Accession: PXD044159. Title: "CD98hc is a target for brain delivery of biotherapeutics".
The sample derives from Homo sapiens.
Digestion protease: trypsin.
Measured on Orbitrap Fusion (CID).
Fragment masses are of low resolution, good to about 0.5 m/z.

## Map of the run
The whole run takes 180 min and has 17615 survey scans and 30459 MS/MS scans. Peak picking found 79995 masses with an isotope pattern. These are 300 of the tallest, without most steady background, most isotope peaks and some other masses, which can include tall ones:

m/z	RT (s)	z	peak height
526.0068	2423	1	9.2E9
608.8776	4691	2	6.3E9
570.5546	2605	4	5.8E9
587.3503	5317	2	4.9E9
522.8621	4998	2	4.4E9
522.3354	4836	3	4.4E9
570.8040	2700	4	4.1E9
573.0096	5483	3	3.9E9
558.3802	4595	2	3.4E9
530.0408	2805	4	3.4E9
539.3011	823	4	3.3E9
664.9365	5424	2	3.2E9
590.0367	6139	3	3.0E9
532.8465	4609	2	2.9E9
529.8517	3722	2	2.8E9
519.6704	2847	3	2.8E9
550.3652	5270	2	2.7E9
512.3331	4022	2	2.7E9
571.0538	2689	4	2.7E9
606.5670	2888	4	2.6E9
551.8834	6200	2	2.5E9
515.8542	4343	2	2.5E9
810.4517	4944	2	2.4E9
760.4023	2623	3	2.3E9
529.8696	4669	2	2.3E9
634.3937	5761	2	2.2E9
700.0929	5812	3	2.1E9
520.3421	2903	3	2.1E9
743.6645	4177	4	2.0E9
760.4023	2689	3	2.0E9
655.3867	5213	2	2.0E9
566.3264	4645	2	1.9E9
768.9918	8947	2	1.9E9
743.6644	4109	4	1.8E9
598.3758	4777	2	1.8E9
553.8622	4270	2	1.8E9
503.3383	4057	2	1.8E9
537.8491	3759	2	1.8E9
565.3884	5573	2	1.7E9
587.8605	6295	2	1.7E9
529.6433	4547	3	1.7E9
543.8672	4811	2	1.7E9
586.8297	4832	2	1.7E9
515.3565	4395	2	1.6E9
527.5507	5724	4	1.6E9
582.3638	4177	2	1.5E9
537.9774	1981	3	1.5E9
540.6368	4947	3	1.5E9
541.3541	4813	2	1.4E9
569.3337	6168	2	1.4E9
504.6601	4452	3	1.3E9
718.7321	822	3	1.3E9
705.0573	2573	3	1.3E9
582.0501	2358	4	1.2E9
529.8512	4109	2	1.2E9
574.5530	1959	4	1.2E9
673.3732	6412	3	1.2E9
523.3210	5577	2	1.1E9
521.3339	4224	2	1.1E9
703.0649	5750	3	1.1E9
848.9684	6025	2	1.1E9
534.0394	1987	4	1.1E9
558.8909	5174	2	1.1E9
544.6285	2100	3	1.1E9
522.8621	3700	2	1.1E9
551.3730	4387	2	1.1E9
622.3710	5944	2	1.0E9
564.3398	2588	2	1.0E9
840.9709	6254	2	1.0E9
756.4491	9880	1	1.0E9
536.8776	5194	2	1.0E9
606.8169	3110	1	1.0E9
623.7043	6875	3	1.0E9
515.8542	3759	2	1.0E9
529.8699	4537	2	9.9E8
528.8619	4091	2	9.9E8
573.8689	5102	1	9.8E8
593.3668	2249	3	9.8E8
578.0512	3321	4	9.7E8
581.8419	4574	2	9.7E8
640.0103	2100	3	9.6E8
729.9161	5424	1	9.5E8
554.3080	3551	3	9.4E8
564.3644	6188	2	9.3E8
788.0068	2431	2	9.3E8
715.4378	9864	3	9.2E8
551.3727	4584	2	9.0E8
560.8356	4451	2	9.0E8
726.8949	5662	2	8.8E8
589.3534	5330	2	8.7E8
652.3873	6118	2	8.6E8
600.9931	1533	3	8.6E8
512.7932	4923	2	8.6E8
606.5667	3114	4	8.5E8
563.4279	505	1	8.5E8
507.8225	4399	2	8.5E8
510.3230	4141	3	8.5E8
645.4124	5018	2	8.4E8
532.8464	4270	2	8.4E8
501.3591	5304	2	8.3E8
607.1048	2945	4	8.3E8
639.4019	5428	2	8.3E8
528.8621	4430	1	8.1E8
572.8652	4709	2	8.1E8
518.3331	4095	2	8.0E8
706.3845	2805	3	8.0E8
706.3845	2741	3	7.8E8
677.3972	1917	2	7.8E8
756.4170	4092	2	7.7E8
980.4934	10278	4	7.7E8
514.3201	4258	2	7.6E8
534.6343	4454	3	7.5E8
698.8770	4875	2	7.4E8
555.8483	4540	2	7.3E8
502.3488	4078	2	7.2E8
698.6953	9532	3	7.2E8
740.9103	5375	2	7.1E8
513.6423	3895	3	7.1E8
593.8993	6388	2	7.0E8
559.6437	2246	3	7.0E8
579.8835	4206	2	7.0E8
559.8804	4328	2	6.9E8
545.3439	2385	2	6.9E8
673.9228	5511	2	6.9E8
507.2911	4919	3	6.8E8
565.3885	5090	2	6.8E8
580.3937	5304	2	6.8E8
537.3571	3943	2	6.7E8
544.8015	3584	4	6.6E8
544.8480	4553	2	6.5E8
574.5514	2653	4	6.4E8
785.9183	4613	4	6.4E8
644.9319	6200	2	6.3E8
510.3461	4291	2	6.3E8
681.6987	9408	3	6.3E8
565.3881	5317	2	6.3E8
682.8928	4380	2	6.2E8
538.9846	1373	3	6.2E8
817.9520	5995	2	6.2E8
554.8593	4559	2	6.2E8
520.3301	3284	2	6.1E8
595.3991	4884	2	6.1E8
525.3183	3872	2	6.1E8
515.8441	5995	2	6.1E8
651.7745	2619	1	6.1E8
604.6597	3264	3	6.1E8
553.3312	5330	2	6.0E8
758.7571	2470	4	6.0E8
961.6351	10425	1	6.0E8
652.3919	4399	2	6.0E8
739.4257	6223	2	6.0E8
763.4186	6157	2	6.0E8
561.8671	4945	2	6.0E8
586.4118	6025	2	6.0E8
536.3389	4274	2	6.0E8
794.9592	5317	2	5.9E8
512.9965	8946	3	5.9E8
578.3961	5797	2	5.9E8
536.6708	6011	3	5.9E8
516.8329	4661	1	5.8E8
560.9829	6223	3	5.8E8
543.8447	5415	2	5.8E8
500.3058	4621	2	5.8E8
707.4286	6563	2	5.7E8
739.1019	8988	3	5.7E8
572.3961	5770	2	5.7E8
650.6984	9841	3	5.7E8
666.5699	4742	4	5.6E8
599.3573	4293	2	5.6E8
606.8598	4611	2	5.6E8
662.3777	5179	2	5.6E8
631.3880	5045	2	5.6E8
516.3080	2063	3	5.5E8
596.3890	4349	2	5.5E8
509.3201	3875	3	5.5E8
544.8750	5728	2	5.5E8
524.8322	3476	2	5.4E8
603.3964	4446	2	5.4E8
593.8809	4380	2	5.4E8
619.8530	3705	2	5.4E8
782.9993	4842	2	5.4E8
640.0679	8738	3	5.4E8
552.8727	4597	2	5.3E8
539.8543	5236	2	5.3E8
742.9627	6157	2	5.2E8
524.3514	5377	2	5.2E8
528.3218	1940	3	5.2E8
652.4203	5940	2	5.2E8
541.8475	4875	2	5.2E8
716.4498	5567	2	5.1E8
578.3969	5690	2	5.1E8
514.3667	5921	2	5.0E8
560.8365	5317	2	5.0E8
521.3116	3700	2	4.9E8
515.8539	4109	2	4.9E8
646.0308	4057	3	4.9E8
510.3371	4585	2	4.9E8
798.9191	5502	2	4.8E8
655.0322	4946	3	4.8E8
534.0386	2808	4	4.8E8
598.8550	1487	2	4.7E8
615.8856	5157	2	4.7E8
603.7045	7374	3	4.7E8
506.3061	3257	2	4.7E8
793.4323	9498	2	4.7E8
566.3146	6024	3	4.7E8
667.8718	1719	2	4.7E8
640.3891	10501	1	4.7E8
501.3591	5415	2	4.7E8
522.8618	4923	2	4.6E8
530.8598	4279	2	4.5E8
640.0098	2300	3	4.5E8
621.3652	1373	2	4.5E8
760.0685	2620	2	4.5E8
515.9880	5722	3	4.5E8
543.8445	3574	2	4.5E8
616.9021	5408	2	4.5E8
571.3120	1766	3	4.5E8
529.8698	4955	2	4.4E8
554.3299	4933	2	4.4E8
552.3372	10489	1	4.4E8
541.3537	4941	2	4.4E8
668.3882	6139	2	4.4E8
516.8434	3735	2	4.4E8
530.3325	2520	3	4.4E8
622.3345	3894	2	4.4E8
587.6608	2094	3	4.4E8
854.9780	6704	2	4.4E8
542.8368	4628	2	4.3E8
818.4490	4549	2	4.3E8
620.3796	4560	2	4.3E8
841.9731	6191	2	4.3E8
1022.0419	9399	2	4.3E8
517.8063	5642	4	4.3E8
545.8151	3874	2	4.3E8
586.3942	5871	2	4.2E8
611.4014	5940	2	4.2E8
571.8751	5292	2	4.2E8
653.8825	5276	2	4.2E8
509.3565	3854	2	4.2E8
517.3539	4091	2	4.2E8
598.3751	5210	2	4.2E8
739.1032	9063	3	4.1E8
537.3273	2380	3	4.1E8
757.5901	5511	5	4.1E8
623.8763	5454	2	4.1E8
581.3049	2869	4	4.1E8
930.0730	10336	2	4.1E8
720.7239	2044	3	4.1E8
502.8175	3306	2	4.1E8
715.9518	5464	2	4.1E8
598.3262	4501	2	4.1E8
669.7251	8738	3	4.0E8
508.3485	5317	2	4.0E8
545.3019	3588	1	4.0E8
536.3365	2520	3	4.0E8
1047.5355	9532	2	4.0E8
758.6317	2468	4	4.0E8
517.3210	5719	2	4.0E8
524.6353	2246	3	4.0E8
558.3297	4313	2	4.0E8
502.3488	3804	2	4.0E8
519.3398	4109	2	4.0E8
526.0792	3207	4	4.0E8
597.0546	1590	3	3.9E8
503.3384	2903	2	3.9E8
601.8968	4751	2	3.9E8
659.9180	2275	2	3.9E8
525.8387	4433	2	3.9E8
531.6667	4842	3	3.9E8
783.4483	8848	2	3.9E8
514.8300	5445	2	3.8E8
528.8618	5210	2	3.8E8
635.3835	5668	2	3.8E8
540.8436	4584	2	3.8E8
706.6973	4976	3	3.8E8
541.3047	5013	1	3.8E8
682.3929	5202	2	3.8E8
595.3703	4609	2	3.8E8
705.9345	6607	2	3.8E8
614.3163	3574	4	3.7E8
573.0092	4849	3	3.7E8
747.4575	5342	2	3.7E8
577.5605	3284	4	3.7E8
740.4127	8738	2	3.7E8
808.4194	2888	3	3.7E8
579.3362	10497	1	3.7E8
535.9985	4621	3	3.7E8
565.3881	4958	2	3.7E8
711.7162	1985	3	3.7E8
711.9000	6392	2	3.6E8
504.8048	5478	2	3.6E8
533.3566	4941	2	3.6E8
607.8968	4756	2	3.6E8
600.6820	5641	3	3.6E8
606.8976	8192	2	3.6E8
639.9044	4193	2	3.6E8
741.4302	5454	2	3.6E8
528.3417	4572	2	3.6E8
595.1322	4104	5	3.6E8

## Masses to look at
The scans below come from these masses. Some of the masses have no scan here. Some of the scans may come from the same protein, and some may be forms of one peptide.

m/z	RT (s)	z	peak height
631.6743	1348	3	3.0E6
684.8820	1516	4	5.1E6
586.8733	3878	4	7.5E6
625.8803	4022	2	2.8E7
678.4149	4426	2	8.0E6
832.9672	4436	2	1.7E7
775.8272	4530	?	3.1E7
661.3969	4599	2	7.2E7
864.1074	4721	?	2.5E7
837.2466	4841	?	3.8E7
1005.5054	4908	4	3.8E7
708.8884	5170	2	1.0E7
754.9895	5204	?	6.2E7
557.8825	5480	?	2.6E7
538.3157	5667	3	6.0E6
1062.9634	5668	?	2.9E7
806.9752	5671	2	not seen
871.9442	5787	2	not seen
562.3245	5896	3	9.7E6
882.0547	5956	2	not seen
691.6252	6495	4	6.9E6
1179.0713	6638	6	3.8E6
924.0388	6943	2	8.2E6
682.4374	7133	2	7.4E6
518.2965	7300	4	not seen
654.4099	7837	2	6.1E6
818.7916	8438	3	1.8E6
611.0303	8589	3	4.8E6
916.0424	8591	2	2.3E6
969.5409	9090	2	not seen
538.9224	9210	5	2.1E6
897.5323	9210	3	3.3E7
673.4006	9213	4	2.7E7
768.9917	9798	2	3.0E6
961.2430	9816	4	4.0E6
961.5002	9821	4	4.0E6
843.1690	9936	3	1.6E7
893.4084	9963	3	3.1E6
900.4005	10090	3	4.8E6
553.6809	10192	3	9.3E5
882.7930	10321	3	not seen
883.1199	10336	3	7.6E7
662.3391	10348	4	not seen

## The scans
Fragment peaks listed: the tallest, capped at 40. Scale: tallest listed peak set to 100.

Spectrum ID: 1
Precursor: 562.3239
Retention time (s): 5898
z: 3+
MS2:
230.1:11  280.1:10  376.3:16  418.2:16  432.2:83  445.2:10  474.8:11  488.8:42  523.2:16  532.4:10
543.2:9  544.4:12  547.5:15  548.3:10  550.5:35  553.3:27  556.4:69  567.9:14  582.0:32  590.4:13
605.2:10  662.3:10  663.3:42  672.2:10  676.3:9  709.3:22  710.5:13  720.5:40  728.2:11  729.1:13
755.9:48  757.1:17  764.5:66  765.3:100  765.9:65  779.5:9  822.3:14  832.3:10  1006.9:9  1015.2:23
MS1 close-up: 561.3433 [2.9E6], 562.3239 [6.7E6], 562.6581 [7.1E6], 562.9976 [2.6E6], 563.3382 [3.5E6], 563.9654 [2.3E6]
Explained peaks:
523.2 y4
709.3 y5 +W
822.3 y6 +I
432.2 b3²⁺ +(tmt)-K(tmt)FE
488.8 b4²⁺ +I
582.0 b5²⁺ +W
663.3 b6²⁺ +Y
720.5 b7²⁺ +N
755.9 b8²⁺ +A
556.4 prec-H2O³⁺
710.5 y5 13C
Ranking: {"(tmt)-K(tmt)FEIWYNAR": "99%"}

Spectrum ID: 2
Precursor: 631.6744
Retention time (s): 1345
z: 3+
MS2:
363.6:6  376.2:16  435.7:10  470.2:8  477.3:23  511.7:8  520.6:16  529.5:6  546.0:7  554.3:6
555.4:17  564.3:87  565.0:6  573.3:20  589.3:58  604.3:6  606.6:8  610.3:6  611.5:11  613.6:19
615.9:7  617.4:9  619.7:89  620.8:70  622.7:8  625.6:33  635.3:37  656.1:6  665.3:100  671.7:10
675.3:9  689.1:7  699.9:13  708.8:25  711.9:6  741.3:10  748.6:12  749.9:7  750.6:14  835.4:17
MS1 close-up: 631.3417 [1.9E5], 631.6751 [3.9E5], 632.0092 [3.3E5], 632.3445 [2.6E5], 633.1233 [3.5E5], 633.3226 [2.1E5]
Explained peaks:
376.2 y1 +K(tmt)
477.3 y2 +T
564.3 y3 +S
635.3 y4 +A
835.4 y6 +SL
363.6 b5²⁺
435.7 b7²⁺ +GS
573.3 b10²⁺ +STS
665.3 b12²⁺ +LA
708.8 b13²⁺ +S
617.4 y4-H2O
470.2 b8-H2O²⁺
699.9 b13-H2O²⁺
625.6 prec-H2O³⁺
Ranking: {"(tmt)-SSQHGGSSTSLASTK(tmt)": "99%"}

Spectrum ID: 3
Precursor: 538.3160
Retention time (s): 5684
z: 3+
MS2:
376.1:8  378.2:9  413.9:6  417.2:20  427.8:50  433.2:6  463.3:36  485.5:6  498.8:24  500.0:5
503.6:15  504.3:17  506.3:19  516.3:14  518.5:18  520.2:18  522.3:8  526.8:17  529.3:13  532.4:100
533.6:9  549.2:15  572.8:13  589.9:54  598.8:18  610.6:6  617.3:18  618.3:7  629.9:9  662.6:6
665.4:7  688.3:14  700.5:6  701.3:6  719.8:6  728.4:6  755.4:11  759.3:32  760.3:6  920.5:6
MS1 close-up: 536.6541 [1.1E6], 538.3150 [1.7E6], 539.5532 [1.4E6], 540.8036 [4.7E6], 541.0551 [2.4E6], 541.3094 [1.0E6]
Explained peaks:
417.2 y3 +QNR
516.3 y4 +V
617.3 y5 +T
688.3 y6 +A
759.3 y7 +A
755.4 b5
378.2 b5²⁺
427.8 b6²⁺ +V
463.3 b7²⁺ +A
498.8 b8²⁺ +A
549.2 b9²⁺ +T
598.8 b10²⁺ +V
719.8 b12²⁺ +QN
589.9 b10-H2O²⁺
532.4 prec-H2O³⁺
618.3 y5 13C
760.3 y7 13C
Ranking: {"(tmt)-ALVNQVAATVQNR": "99%"}

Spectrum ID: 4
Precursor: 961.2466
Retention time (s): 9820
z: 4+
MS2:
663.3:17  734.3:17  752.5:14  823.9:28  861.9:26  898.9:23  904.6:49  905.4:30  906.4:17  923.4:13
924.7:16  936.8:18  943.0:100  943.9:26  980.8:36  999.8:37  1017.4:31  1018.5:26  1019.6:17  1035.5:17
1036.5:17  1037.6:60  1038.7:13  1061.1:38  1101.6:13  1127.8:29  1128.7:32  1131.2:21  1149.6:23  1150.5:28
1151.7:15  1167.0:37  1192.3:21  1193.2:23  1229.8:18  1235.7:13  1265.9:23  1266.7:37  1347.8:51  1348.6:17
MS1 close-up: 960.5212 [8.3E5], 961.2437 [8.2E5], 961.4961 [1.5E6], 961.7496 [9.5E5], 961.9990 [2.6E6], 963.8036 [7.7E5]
Explained peaks:
663.3 y6
734.3 y7 +A
904.6 y9 +GL
1017.4 y10 +L
1035.5 y17²⁺
1127.8 y19²⁺ +GQ
1192.3 y20²⁺ +E
1265.9 y21²⁺ +F
923.4 b6
1149.6 b8 +LL
Ranking: {"(tmt)-LWSGYSLLYFEGQEK(tmt)AHNQDLGLAGSC(cam)LAR": "90%"}

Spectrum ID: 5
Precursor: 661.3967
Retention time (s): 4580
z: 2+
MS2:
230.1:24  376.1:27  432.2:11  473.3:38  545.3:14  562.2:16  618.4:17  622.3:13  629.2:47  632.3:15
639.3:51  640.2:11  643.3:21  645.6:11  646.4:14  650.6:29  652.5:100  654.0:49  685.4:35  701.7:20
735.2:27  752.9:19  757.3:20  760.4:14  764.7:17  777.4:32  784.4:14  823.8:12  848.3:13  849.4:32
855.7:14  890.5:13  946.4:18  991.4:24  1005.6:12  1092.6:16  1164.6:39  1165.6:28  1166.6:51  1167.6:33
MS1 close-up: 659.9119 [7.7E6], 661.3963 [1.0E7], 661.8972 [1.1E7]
Explained peaks:
376.1 y1 +K(tmt)
562.2 y2 +W
777.4 y4 +SQ
890.5 y5 +L
991.4 y6 +T
432.2 b2 +(tmt)-TT
545.3 b3 +L
632.3 b4 +S
760.4 b5 +Q
946.4 b6 +W
652.5 prec-H2O²⁺
Ranking: {"(tmt)-TTLSQWK(tmt)": "95%"}

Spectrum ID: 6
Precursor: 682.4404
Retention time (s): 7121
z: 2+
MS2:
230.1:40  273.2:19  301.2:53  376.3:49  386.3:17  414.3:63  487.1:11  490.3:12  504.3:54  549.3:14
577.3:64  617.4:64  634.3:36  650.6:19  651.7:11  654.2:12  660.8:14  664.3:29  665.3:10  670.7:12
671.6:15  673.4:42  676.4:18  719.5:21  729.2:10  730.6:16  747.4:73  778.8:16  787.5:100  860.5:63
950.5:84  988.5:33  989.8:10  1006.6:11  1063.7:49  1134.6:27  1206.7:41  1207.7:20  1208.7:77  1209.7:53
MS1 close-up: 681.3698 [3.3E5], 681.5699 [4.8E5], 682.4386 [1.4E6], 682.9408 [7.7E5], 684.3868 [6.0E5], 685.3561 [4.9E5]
Explained peaks:
376.3 y1 +K(tmt)
504.3 y2 +Q
617.4 y3 +I
730.6 y4 +L
787.5 y5 +G
950.5 y6 +Y
1063.7 y7 +L
301.2 b1 +(tmt)-A
414.3 b2 +L
577.3 b3 +Y
634.3 b4 +G
747.4 b5 +L
860.5 b6 +I
988.5 b7 +Q
273.2 a1
386.3 a2
549.3 a3
673.4 prec-H2O²⁺
Ranking: {"(tmt)-ALYGLIQK(tmt)": "99%"}

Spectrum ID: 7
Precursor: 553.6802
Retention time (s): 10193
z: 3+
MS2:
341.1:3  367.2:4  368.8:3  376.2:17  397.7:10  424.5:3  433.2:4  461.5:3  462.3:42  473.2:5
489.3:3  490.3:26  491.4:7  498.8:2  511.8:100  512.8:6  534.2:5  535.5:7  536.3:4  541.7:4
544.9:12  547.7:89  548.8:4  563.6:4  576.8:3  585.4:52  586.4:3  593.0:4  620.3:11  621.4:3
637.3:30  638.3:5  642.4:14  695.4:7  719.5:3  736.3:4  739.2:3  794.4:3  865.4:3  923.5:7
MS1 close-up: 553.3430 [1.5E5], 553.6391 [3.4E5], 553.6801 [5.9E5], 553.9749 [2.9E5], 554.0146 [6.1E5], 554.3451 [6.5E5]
Explained peaks:
376.2 y1 +K(tmt)
490.3 y2 +N
637.3 y3 +F
865.4 y5 +EV
433.2 y5²⁺
695.4 b5
794.4 b6 +V
397.7 b6²⁺
923.5 b7 +E
462.3 b7²⁺
511.8 b8²⁺ +V
585.4 b9²⁺ +F
642.4 b10²⁺ +N
473.2 y2-NH3
620.3 y3-NH3
547.7 prec-H2O³⁺
491.4 y2 13C
621.4 y3-NH3 13C
638.3 y3 13C
Ranking: {"(tmt)-AAPLIVEVFNK(tmt)": "99%"}

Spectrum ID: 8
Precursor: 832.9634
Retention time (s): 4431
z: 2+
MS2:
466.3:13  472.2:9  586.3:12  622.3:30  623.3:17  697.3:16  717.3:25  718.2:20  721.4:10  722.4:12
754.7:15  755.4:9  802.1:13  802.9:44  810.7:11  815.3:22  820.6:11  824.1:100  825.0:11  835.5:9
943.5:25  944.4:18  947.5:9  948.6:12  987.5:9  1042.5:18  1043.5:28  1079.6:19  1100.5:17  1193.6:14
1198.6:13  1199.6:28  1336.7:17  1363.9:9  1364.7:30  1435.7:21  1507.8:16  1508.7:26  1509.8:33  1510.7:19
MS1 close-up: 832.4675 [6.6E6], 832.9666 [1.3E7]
Explained peaks: no assignments
Ranking: no reliable match

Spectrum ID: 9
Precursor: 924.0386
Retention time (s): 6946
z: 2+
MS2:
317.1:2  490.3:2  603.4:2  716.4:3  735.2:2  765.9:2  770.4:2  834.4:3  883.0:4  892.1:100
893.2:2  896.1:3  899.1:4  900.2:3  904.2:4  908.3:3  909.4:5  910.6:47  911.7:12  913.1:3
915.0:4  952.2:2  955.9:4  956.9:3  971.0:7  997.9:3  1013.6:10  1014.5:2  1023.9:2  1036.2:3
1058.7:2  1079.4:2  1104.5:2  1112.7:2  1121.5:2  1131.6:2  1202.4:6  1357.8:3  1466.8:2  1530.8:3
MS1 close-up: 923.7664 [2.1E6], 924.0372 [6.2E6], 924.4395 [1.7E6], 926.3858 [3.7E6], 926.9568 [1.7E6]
Explained peaks:
490.3 y2 +NK(tmt)
603.4 y3 +I
716.4 y4 +L
1013.6 y7 +PSI
1112.7 y8 +V
1530.8 y12
765.9 y12²⁺
317.1 b1 +(tmt)-S
735.2 b5
834.4 b6 +V
1131.6 b9 +PSI
1357.8 b11 +LI
915.0 prec-H2O²⁺
1014.5 y7 13C
Ranking: {"(tmt)-SPSSM(ox)VPSILINK(tmt)": "90%"}

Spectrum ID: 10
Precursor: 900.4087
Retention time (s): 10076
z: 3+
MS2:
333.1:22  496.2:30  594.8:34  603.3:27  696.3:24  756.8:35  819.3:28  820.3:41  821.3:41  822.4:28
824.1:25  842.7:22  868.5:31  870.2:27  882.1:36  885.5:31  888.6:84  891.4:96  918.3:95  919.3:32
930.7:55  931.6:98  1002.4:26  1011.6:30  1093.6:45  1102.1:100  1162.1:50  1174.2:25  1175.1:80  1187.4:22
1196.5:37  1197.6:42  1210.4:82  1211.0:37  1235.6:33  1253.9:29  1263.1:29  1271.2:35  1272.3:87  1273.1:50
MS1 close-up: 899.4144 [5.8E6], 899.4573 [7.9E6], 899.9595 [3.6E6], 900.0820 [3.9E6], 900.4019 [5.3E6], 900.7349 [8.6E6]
Explained peaks:
333.1 y3 +ASR
496.2 y4 +Y
819.3 y6 +C(cam)Y
918.3 y7 +V
824.1 y13²⁺
1002.4 y16²⁺ +PFL
1162.1 y19²⁺ +STM
696.3 b4
891.4 b13²⁺
1263.1 b19²⁺
1093.6 b16-H2O²⁺
1175.1 b17-H2O²⁺
919.3 y7 13C
Ranking: {"(tmt)-FSTMPFLYC(cam)NPGDVC(cam)YYASR and a sodium ion in place of a proton (+21.982 Da), position not fixed by the fragments": "40%"}

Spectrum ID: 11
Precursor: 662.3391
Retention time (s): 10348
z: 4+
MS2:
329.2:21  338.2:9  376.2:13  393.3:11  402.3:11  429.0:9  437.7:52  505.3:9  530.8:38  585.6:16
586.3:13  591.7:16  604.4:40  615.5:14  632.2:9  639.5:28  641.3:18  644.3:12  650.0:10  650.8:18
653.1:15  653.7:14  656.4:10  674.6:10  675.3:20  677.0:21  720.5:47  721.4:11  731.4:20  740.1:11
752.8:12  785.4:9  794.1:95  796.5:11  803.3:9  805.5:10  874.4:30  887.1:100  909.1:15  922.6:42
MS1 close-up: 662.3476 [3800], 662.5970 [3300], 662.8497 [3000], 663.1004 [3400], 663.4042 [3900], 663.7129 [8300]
Explained peaks:
731.4 y6
641.3 y11²⁺
677.0 y12²⁺ +A
720.5 y13²⁺ +S
794.1 y14²⁺ +F
887.1 y15²⁺ +W
922.6 y16²⁺ +A
615.5 y16³⁺
604.4 b4
675.3 b5 +A
803.3 b6 +Q
874.4 b7 +A
437.7 b7²⁺
530.8 b8²⁺ +W
740.1 b12²⁺
909.1 b15²⁺ +HSN
Ranking: {"(tmt)-DSATAQAWFSAIHSNVNDLLTR": "90%"}

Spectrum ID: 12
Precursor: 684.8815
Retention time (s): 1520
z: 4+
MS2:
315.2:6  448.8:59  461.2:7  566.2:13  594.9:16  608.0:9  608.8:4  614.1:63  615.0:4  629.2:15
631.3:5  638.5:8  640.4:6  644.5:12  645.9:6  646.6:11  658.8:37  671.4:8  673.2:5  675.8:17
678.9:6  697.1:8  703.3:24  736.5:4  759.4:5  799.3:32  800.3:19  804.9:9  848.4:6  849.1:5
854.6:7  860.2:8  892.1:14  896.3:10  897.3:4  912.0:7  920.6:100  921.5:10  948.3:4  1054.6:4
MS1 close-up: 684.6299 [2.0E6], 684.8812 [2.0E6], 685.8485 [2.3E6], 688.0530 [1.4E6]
Explained peaks: no assignments
Ranking: unidentified

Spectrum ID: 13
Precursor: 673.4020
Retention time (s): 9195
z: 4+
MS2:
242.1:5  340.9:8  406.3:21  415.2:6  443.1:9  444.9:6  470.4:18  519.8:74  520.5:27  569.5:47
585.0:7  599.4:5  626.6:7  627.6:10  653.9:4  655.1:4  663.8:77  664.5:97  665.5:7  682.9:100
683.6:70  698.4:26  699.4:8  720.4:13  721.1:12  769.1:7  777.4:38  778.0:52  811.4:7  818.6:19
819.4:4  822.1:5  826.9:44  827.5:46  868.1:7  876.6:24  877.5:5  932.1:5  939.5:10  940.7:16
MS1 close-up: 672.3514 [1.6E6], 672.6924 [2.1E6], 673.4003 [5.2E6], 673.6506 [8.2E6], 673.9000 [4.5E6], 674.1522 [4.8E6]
Explained peaks:
444.9 y5²⁺
663.8 y9²⁺
720.4 y10²⁺ +L
777.4 y11²⁺ +N
826.9 y12²⁺ +V
876.6 y13²⁺ +V
585.0 y13³⁺
940.7 y14²⁺ +Q
627.6 y14³⁺
415.2 b2 +(tmt)-GQ
599.4 b4 +PS
698.4 b5 +V
811.4 b6 +L
406.3 b6²⁺
939.5 b7 +Q
470.4 b7²⁺
519.8 b8²⁺ +V
569.5 b9²⁺ +V
626.6 b10²⁺ +N
682.9 b11²⁺ +L
699.4 b5 13C
Ranking: {"(tmt)-GQPSVLQVVNLPIVERPVC(cam)K(tmt)": "99%"}

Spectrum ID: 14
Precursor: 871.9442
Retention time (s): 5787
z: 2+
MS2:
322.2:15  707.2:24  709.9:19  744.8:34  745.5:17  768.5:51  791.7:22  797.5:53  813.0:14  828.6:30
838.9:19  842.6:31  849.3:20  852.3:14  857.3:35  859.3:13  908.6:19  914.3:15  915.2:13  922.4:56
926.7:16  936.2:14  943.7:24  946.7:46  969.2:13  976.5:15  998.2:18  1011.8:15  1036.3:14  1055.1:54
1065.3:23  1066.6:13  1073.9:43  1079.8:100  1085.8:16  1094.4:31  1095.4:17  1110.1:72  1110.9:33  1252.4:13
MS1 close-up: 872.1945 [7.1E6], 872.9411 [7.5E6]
Explained peaks: no assignments
Ranking: unidentified

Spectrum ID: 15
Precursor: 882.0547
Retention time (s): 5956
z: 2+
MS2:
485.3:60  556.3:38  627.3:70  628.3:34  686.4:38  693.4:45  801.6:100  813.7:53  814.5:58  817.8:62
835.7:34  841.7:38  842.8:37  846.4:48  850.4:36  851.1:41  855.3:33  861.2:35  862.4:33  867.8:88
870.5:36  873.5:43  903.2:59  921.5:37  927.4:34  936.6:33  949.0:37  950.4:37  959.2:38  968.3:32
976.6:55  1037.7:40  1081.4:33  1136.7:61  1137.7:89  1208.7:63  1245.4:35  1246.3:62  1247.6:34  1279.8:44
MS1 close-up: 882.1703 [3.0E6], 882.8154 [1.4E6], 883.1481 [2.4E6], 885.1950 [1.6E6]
Explained peaks:
813.7 y5
1136.7 y8 +PIL
485.3 b3 +(tmt)-AAI
556.3 b4 +A
627.3 b5 +A
873.5 prec-H2O²⁺
628.3 b5 13C
Ranking: {"(tmt)-AAIAAPILHVNSK(tmt)": "90%"}

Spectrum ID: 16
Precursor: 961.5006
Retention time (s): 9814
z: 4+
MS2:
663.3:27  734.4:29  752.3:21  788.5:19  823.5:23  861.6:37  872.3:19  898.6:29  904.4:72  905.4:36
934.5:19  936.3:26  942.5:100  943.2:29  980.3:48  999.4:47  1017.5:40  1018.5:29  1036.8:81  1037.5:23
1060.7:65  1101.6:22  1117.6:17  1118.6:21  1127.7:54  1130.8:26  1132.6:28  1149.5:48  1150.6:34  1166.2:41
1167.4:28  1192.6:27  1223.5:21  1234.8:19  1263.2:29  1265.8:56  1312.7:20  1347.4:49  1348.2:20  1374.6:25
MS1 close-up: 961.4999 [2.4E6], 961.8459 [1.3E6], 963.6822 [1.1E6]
Explained peaks:
663.3 y6
734.4 y7 +A
904.4 y9 +GL
1017.5 y10 +L
1132.6 y11 +D
1374.6 y13 +NQ
1127.7 y19²⁺
752.3 y19³⁺
1192.6 y20²⁺ +E
1265.8 y21²⁺ +F
1347.4 y22²⁺ +Y
936.3 y23³⁺ +L
1149.5 b8
1312.7 b9 +Y
1130.8 b15²⁺
1166.2 b16²⁺ +A
1234.8 b17²⁺ +H
861.6 b18³⁺ +N
942.5 b20³⁺ +QD
980.3 b21³⁺ +L
999.4 b22³⁺ +G
1060.7 b24³⁺ +LA
1223.5 b29³⁺
823.5 b17³⁺ or b12²⁺
905.4 y9 13C
1150.6 b8 13C
Ranking: {"(tmt)-LWSGYSLLYFEGQEK(tmt)AHNQDLGLAGSC(cam)LAR as its M+1 isotope": "98%"}

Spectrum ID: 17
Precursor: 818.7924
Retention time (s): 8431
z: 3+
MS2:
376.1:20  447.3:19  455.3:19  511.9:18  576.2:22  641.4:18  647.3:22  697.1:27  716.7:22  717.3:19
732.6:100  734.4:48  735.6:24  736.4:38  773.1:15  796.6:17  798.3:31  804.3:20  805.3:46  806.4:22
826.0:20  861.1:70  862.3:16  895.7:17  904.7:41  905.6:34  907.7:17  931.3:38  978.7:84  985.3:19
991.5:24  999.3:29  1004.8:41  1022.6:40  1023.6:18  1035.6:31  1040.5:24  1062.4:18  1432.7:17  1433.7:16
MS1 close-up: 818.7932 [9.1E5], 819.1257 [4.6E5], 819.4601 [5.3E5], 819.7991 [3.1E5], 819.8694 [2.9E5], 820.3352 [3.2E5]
Explained peaks:
376.1 y1 +K(tmt)
447.3 y2 +A
576.2 y3 +Q(deam)
647.3 y4 +A
734.4 y5 +S
805.3 y6 +A
991.5 y7 +W
1062.4 y8 +A
1432.7 y11 +PC(cam)L
716.7 y11²⁺
455.3 b7²⁺
1022.6 b8 +L
511.9 b8²⁺
697.1 b11²⁺ +PC(cam)L
732.6 b12²⁺ +A
826.0 b13²⁺ +W
861.1 b14²⁺ +A
904.7 b15²⁺ +S
1004.8 b17²⁺ +AQ(deam)
1040.5 b18²⁺ +A
735.6 y5 13C
806.4 y6 13C
1023.6 b8 13C
1433.7 y11 13C
Ranking: {"(tmt)-LAVTTHGLPC(cam)LAWASAQ(deam)AK(tmt)": "98%"}

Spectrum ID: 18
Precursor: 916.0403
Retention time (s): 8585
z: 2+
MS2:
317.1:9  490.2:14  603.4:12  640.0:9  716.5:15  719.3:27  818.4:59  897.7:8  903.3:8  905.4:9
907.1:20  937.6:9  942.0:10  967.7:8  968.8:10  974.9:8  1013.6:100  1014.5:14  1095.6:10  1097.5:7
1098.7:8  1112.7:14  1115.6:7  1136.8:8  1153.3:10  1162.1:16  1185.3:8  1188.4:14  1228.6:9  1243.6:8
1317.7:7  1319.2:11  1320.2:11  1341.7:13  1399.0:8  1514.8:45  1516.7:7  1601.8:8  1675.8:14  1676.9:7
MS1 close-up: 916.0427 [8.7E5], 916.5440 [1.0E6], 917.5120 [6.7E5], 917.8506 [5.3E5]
Against scan 9, this peptide measures about 16.00 Da lighter. Shared peaks include that scan's b1, y2, y3, y4, y7 and y8. Shifted by that mass: that scan's b5 to 719.3, b6 to 818.4, b9 to 1115.6, b11 to 1341.7, y12 to 1514.8.
Explained peaks:
490.2 y2 +NK(tmt)
603.4 y3 +I
716.5 y4 +L
1013.6 y7 +PSI
1112.7 y8 +V
1243.6 y9 +M
1514.8 y12 +PSS
317.1 b1 +(tmt)-S
719.3 b5
818.4 b6 +V
1115.6 b9 +PSI
1228.6 b10 +L
1341.7 b11 +I
1095.6 y8-NH3
1097.5 b9-H2O
907.1 prec-H2O²⁺
1014.5 y7 13C
Ranking: {"(tmt)-SPSSMVPSILINK(tmt)": "99%"}

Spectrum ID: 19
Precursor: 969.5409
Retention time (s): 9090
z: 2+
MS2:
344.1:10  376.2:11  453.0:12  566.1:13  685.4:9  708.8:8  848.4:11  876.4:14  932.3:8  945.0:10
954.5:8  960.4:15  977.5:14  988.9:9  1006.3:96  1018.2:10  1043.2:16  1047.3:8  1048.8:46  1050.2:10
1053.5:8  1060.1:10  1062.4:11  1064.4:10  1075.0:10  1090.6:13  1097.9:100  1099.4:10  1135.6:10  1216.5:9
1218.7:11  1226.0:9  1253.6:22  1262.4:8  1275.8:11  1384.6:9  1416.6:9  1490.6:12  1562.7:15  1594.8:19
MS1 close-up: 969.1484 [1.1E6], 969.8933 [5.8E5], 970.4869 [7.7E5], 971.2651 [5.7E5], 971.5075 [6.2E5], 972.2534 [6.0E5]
Explained peaks:
376.2 y1 +K(tmt)
876.4 y6
977.5 y7 +T
1090.6 y8 +L
1253.6 y9 +Y
1384.6 y10 +M
1594.8 y12 +PL
344.1 b1 +(tmt)-N
685.4 b4 +PLM
848.4 b5 +Y
1062.4 b7 +LT
1218.7 b9 +GV
1562.7 b12 +QTD
Ranking: {"(tmt)-NPLMYLTGVQTDK(tmt)": "99%"}

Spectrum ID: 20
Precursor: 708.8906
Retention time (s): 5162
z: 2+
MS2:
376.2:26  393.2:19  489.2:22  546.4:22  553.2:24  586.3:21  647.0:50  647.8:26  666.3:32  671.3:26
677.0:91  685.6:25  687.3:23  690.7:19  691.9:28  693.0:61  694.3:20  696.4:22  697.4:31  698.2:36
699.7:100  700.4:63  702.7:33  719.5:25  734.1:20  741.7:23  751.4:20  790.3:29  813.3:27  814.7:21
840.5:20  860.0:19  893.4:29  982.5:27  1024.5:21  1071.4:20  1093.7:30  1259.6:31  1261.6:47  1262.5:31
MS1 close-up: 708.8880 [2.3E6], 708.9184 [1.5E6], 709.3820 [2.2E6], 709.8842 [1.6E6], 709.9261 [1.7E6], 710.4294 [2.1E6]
Explained peaks:
376.2 y1 +K(tmt)
751.4 y4 +FNN
1024.5 y6 +C(cam)I
393.2 b1 +(tmt)-Y
553.2 b2 +C(cam)
666.3 b3 +I
813.3 b4 +F
586.3 y3-H2O
699.7 prec-H2O²⁺
Ranking: {"(tmt)-YC(cam)IFNNK(tmt)": "95%"}

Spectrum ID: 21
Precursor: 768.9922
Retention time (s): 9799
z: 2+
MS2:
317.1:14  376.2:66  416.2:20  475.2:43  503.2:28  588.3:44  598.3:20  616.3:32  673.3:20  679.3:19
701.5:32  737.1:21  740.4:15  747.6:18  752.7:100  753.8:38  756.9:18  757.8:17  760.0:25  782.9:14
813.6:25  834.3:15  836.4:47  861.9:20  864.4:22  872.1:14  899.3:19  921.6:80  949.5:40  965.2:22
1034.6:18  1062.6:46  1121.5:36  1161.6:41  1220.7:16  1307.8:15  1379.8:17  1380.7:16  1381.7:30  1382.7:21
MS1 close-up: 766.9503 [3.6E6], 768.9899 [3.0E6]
Explained peaks:
376.2 y1 +K(tmt)
588.3 y3 +LV
701.5 y4 +L
864.4 y5 +Y
921.6 y6 +G
1034.6 y7 +I
1121.5 y8 +S
1220.7 y9 +V
317.1 b1 +(tmt)-S
416.2 b2 +V
503.2 b3 +S
616.3 b4 +I
673.3 b5 +G
836.4 b6 +Y
949.5 b7 +L
1062.6 b8 +L
1161.6 b9 +V
598.3 b4-H2O
475.2 y2 or a3
760.0 prec-H2O²⁺
Ranking: {"(tmt)-SVSIGYLLVK(tmt)": "99%"}

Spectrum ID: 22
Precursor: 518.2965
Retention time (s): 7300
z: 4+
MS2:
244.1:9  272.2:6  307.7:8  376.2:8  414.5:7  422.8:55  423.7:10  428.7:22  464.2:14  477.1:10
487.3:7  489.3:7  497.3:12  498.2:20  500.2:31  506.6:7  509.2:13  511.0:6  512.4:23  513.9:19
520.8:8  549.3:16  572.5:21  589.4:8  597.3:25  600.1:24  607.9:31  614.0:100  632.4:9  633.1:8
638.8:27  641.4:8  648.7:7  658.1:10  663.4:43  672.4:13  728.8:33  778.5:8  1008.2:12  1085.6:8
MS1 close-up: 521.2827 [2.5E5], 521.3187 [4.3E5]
Explained peaks:
422.8 y7²⁺
487.3 y8²⁺ +E
572.5 y10²⁺ +LG
607.9 y11²⁺ +A
672.4 y12²⁺ +E
428.7 b5²⁺
464.2 b6²⁺ +A
520.8 b7²⁺ +L
549.3 b8²⁺ +G
663.4 b10²⁺ +EV
600.1 b14³⁺
632.4 b15³⁺ +P
506.6 y9-H2O²⁺
728.8 y13²⁺ or b11²⁺
513.9 prec-H2O⁴⁺
Ranking: {"(tmt)-REVLEALGEVMVSRPR": "99%"}

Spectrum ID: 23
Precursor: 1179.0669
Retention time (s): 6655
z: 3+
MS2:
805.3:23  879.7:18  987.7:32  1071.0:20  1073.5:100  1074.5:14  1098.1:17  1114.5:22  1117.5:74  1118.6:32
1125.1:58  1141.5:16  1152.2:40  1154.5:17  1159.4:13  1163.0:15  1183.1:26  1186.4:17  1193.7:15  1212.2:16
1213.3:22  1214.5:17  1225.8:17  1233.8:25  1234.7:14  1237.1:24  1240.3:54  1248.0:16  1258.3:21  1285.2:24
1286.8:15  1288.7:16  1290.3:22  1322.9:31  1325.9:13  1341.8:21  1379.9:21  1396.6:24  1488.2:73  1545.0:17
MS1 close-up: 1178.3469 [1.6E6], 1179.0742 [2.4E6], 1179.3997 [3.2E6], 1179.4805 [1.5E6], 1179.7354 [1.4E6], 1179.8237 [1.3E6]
Explained peaks: no assignments
Ranking: none found

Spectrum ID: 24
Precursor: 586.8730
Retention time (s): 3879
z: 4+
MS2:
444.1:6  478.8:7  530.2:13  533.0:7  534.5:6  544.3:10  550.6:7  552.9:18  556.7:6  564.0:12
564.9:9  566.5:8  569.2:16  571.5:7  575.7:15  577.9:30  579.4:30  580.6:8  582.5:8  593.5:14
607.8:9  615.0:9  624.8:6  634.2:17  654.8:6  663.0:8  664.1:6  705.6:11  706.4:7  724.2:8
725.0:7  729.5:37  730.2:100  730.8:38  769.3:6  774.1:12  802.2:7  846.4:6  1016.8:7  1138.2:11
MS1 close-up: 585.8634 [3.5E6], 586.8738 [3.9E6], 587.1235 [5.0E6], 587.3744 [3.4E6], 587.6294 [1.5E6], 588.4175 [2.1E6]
Explained peaks:
530.2 y3 +GPK(tmt)
544.3 y6²⁺ +TVK(tmt)
729.5 b11²⁺
582.5 prec-H2O⁴⁺
Ranking: {"(tmt)-GAGSGELK(tmt)VTVK(tmt)GPK(tmt)": "55%"}

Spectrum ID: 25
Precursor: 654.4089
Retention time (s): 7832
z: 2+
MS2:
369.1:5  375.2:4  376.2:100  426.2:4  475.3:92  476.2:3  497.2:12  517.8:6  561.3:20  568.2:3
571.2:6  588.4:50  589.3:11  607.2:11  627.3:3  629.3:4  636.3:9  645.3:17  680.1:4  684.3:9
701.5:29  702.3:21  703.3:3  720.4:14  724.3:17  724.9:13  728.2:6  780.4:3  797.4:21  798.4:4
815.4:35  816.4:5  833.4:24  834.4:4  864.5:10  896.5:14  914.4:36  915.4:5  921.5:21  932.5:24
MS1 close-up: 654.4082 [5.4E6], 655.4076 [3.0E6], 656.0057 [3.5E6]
Relative to scan 21, the neutral mass is about 229.17 Da lighter. Recurring here: that scan's y1, y3, y4, y5 and y6. Shifted by that mass: that scan's b6 to 607.2, b7 to 720.4, b8 to 833.4, b9 to 932.5.
Explained peaks:
376.2 y1 +K(tmt)
475.3 y2 +V
588.4 y3 +L
701.5 y4 +L
864.5 y5 +Y
921.5 y6 +G
517.8 y7²⁺ +I
561.3 y8²⁺ +S
607.2 b6
720.4 b7 +L
833.4 b8 +L
932.5 b9 +V
369.1 b4-H2O
426.2 b5-H2O
815.4 b8-H2O
914.4 b9-H2O
645.3 prec-H2O²⁺
476.2 y2 13C
816.4 b8-H2O 13C
834.4 b8 13C
915.4 b9-H2O 13C
Ranking: {"SVSIGYLLVK(tmt)": "99%"}

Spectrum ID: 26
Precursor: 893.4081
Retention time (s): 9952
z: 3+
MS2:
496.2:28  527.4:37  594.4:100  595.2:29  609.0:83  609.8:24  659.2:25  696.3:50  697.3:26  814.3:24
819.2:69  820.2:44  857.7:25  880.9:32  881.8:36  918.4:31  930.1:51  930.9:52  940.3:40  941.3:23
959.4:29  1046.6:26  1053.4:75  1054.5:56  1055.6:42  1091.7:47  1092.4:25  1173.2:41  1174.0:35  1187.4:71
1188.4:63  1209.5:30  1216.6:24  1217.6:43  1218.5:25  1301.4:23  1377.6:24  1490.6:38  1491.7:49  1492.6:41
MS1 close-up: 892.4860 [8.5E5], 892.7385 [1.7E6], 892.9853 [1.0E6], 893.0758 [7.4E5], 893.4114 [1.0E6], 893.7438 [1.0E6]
Explained peaks:
496.2 y4
659.2 y5 +Y
819.2 y6 +C(cam)
918.4 y7 +V
1187.4 y10 +PGD
594.4 y10²⁺
1301.4 y11 +N
696.3 b4
940.3 b6 +PF
1053.4 b7 +L
1216.6 b8 +Y
1490.6 b10 +C(cam)N
880.9 b13²⁺ +PGD
930.1 b14²⁺ +V
1091.7 b16²⁺ +C(cam)Y
1173.2 b17²⁺ +Y
814.3 b12-H2O²⁺ or b12-NH3²⁺
697.3 b4 13C
820.2 y6 13C
941.3 b6 13C
1054.5 b7 13C
1188.4 y10 13C
Ranking: {"(tmt)-FSTMPFLYC(cam)NPGDVC(cam)YYASR as its M+1 isotope": "85%"}

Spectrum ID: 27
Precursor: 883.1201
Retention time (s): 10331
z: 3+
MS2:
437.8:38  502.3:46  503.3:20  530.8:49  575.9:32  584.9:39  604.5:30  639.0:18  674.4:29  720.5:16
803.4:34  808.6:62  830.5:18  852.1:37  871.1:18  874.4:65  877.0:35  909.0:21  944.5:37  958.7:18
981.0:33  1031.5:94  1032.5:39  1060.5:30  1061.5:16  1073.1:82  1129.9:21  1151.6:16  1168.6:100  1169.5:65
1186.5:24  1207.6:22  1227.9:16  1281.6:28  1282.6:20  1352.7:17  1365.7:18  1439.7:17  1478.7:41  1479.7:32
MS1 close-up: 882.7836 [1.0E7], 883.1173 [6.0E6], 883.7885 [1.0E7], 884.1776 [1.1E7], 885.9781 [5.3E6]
Explained peaks:
502.3 y4
830.5 y7 +VND
944.5 y8 +N
1031.5 y9 +S
1168.6 y10 +H
584.9 y10²⁺
1281.6 y11 +I
1352.7 y12 +A
1439.7 y13 +S
720.5 y13²⁺
1151.6 y21²⁺
803.4 b6
874.4 b7 +A
1060.5 b8 +W
1207.6 b9 +F
1365.7 b11 +SA
1478.7 b12 +I
808.6 b13²⁺ +H
852.1 b14²⁺ +S
909.0 b15²⁺ +N
958.7 b16²⁺ +V
1073.1 b18²⁺ +ND
1129.9 b19²⁺ +L
1186.5 b20²⁺ +L
674.4 b11-H2O²⁺
604.5 b9²⁺ or b4
1227.9 b21-H2O²⁺ or b21-NH3²⁺
877.0 prec-H2O³⁺
1032.5 y9 13C
1061.5 b8 13C
1169.5 y10 13C
1282.6 y11 13C
1479.7 b12 13C
Ranking: {"(tmt)-DSATAQAWFSAIHSNVNDLLTR as its M+1 isotope": "90%"}

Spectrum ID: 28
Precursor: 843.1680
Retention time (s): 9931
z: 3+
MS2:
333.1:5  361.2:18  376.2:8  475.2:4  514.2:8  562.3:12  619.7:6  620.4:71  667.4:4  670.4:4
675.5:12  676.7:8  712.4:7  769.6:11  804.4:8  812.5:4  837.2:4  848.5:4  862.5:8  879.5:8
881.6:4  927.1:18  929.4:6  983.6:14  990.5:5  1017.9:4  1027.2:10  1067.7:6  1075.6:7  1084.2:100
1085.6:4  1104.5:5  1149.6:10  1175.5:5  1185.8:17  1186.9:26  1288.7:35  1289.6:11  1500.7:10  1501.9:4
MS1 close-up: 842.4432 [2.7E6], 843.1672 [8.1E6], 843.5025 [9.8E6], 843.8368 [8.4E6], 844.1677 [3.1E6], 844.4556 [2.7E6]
Explained peaks:
376.2 y1 +K(tmt)
475.2 y2 +V
562.3 y3 +S
675.5 y4 +L
804.4 y5 +E
990.5 y6 +W
1104.5 y7 +N
1175.5 y8 +A
1288.7 y9 +I
1500.7 y11 +PD
929.4 y12²⁺ +K(tmt)
1084.2 y15²⁺ +PVI
361.2 b1 +(tmt)-M
670.4 b4 +PVI
514.2 b5²⁺ +K(tmt)
712.4 b9²⁺
769.6 b10²⁺ +N
862.5 b11²⁺ +W
927.1 b12²⁺ +E
983.6 b13²⁺ +L
1027.2 b14²⁺ +S
1067.7 b15-H2O²⁺
333.1 a1
620.4 b7²⁺ or y12³⁺
837.2 prec-H2O³⁺
1289.6 y9 13C
Ranking: {"(tmt)-MPVIK(tmt)PDIANWELSVK(tmt)": "99%"}

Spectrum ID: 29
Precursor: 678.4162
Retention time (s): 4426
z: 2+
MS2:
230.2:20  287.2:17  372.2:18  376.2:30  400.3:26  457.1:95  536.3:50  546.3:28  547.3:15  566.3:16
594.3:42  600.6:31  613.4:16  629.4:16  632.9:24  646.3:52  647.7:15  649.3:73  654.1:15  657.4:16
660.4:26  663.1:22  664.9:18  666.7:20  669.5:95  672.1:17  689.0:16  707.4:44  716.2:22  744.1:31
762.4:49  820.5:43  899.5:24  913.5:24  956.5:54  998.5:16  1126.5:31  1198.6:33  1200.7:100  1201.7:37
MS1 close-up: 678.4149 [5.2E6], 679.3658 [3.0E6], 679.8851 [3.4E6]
Explained peaks:
376.2 y1 +K(tmt)
536.3 y2 +C(cam)
649.3 y3 +L
762.4 y4 +L
899.5 y5 +H
956.5 y6 +G
287.2 b1 +(tmt)-G
400.3 b2 +I
594.3 b4 +GH
707.4 b5 +L
820.5 b6 +L
372.2 a2
669.5 prec-H2O²⁺
Ranking: {"(tmt)-GIGHLLC(cam)K(tmt)": "99%"}

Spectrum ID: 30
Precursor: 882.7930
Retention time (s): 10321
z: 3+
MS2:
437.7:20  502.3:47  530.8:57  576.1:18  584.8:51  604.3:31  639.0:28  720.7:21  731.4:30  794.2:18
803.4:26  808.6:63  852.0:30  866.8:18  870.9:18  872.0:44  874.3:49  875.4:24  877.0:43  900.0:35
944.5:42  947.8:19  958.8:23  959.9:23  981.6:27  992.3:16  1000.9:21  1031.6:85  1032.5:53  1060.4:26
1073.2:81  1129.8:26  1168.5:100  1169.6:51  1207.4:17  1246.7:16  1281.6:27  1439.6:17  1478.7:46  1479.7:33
The same neutral mass as scan 11, at another charge and at about the same time. Shared peaks include scan 11's b4, b6, b7, b7²⁺, y6, y13²⁺ and y14²⁺.
Explained peaks:
502.3 y4
731.4 y6 +ND
944.5 y8 +NV
1031.6 y9 +S
1168.5 y10 +H
584.8 y10²⁺
1281.6 y11 +I
1439.6 y13 +SA
720.7 y13²⁺
794.2 y14²⁺ +F
604.3 b4
803.4 b6 +AQ
874.3 b7 +A
437.7 b7²⁺
1060.4 b8 +W
1207.4 b9 +F
1478.7 b12 +SAI
808.6 b13²⁺ +H
852.0 b14²⁺ +S
958.8 b16²⁺ +NV
1073.2 b18²⁺ +ND
1129.8 b19²⁺ +L
900.0 b15-H2O²⁺
877.0 prec-H2O³⁺
875.4 b7 13C
1032.5 y9 13C
1169.6 y10 13C
1479.7 b12 13C
Ranking: {"(tmt)-DSATAQAWFSAIHSNVNDLLTR": "90%"}

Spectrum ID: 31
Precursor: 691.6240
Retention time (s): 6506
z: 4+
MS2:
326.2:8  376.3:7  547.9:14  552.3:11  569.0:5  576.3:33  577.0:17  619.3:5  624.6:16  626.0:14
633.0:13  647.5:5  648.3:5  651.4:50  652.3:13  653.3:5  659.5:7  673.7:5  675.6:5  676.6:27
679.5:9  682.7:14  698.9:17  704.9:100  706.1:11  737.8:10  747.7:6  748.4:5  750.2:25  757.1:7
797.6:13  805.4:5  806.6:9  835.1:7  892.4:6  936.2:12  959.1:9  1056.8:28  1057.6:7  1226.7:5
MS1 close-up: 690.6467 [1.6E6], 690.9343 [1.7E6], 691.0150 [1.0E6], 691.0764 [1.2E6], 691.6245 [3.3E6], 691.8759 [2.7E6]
Explained peaks:
376.3 y1 +K(tmt)
547.9 y9²⁺
576.3 y10²⁺ +G
626.0 y11²⁺ +V
676.6 y12²⁺ +T
750.2 y13²⁺ +F
936.2 y16²⁺ +PFQ
624.6 y16³⁺
1056.8 y19²⁺ +PGS
704.9 y19³⁺
737.8 y20³⁺ +V
552.3 b3 +(tmt)-GQH
651.4 b4 +V
326.2 b4²⁺
748.4 b5 +P
805.4 b6 +G
892.4 b7 +S
569.0 b9²⁺ +PF
633.0 b10²⁺ +Q
757.1 b12²⁺ +FT
806.6 b13²⁺ +V
835.1 b14²⁺ +G
797.6 b13-H2O²⁺
652.3 b4 13C
Ranking: {"(tmt)-GQHVPGSPFQFTVGPLGEGGAHK(tmt) as its M+1 isotope": "90%"}

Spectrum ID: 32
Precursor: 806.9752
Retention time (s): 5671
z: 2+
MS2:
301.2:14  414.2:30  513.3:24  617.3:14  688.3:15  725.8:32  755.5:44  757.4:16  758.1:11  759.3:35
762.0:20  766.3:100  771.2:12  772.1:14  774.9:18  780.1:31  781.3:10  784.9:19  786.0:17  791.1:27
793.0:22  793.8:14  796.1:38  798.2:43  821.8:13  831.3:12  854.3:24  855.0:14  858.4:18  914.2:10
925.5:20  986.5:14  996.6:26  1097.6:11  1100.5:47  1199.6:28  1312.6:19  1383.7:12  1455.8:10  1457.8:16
Same neutral mass as scan 3, in a different charge state and at about the same time. The peaks in common include scan 3's b5, y5, y6 and y7.
Explained peaks:
617.3 y5
688.3 y6 +A
759.3 y7 +A
858.4 y8 +V
986.5 y9 +Q
1100.5 y10 +N
1199.6 y11 +V
1312.6 y12 +L
301.2 b1 +(tmt)-A
414.2 b2 +L
513.3 b3 +V
755.5 b5 +NQ
854.3 b6 +V
925.5 b7 +A
996.6 b8 +A
1097.6 b9 +T
798.2 prec-H2O²⁺
Ranking: {"(tmt)-ALVNQVAATVQNR": "90%"}

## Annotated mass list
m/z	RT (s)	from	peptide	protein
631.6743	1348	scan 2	(tmt)-SSQHGGSSTSLASTK(tmt)	DCLK1
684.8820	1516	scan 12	unlabelled	-
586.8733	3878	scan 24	(tmt)-GAGSGELK(tmt)VTVK(tmt)GPK(tmt) (uncertain)	FLNA (or a close relative), if the peptide is right
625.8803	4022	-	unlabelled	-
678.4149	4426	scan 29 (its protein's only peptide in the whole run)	(tmt)-GIGHLLC(cam)K(tmt)	DGLUCY (rests on one peptide)
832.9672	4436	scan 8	unlabelled	-
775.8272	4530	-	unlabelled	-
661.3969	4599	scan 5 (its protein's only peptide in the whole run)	(tmt)-TTLSQWK(tmt)	CHRDL1 (rests on one peptide)
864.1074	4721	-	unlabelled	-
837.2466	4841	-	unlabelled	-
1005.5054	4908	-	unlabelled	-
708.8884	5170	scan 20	(tmt)-YC(cam)IFNNK(tmt)	GIMAP8
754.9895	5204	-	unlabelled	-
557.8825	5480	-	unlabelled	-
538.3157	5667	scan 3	(tmt)-ALVNQVAATVQNR	DDX60
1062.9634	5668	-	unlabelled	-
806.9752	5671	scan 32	(tmt)-ALVNQVAATVQNR	DDX60
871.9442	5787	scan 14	unlabelled	-
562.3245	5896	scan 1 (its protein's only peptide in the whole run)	(tmt)-K(tmt)FEIWYNAR	MCF2L (rests on one peptide)
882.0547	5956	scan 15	(tmt)-AAIAAPILHVNSK(tmt)	GGT5
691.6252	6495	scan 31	(tmt)-GQHVPGSPFQFTVGPLGEGGAHK(tmt) as its M+1 isotope	FLNA (or a close relative)
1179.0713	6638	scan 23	unlabelled	-
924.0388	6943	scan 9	(tmt)-SPSSM(ox)VPSILINK(tmt)	GGT5
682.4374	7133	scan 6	(tmt)-ALYGLIQK(tmt)	GIMAP8
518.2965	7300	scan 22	(tmt)-REVLEALGEVMVSRPR	ABCF1
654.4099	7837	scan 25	SVSIGYLLVK(tmt)	COL4A2
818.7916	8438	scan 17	(tmt)-LAVTTHGLPC(cam)LAWASAQ(deam)AK(tmt)	F2
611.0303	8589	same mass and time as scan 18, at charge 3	(tmt)-SPSSMVPSILINK(tmt)	GGT5
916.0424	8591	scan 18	(tmt)-SPSSMVPSILINK(tmt)	GGT5
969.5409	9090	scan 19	(tmt)-NPLMYLTGVQTDK(tmt)	ITGA2
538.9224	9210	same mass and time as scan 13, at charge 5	(tmt)-GQPSVLQVVNLPIVERPVC(cam)K(tmt)	F2
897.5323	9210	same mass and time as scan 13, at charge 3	(tmt)-GQPSVLQVVNLPIVERPVC(cam)K(tmt)	F2
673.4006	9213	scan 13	(tmt)-GQPSVLQVVNLPIVERPVC(cam)K(tmt)	F2
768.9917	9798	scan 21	(tmt)-SVSIGYLLVK(tmt)	COL4A2
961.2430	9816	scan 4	(tmt)-LWSGYSLLYFEGQEK(tmt)AHNQDLGLAGSC(cam)LAR	COL4A2
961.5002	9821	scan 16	(tmt)-LWSGYSLLYFEGQEK(tmt)AHNQDLGLAGSC(cam)LAR as its M+1 isotope	COL4A2
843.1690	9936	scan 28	(tmt)-MPVIK(tmt)PDIANWELSVK(tmt)	PCCA
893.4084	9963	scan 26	(tmt)-FSTMPFLYC(cam)NPGDVC(cam)YYASR as its M+1 isotope	COL4A2
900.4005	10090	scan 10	(tmt)-FSTMPFLYC(cam)NPGDVC(cam)YYASR plus a sodium ion in place of a proton (+21.982 Da), site not determined (only a guess)	COL4A2, if the peptide is right
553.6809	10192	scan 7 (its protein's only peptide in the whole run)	(tmt)-AAPLIVEVFNK(tmt)	ZNF592 (rests on one peptide)
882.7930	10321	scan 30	(tmt)-DSATAQAWFSAIHSNVNDLLTR	SNTB1
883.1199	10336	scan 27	(tmt)-DSATAQAWFSAIHSNVNDLLTR as its M+1 isotope	SNTB1
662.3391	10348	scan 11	(tmt)-DSATAQAWFSAIHSNVNDLLTR	SNTB1

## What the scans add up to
- Scans 4, 16, 21, 25 and 26: 3 peptides of Collagen alpha-2(IV) chain (COL4A2, P08572). These scans cover residues 1485-1494 and 1511-1560 of its 1712 residues. Scan 10 may belong here too.
- Scans 6 and 20: 2 peptides of GTPase IMAP family member 8 (GIMAP8, Q8ND71). These scans cover residues 165-171 and 384-391 of its 665 residues.
- Scans 9, 15 and 18: 2 peptides of Glutathione hydrolase 5 proenzyme (GGT5, P36269). These scans cover residues 467-479 and 515-527 of its 586 residues.
- Scans 13 and 17: 2 peptides of Prothrombin (F2, P00734). These scans cover residues 225-243 and 518-537 of its 622 residues.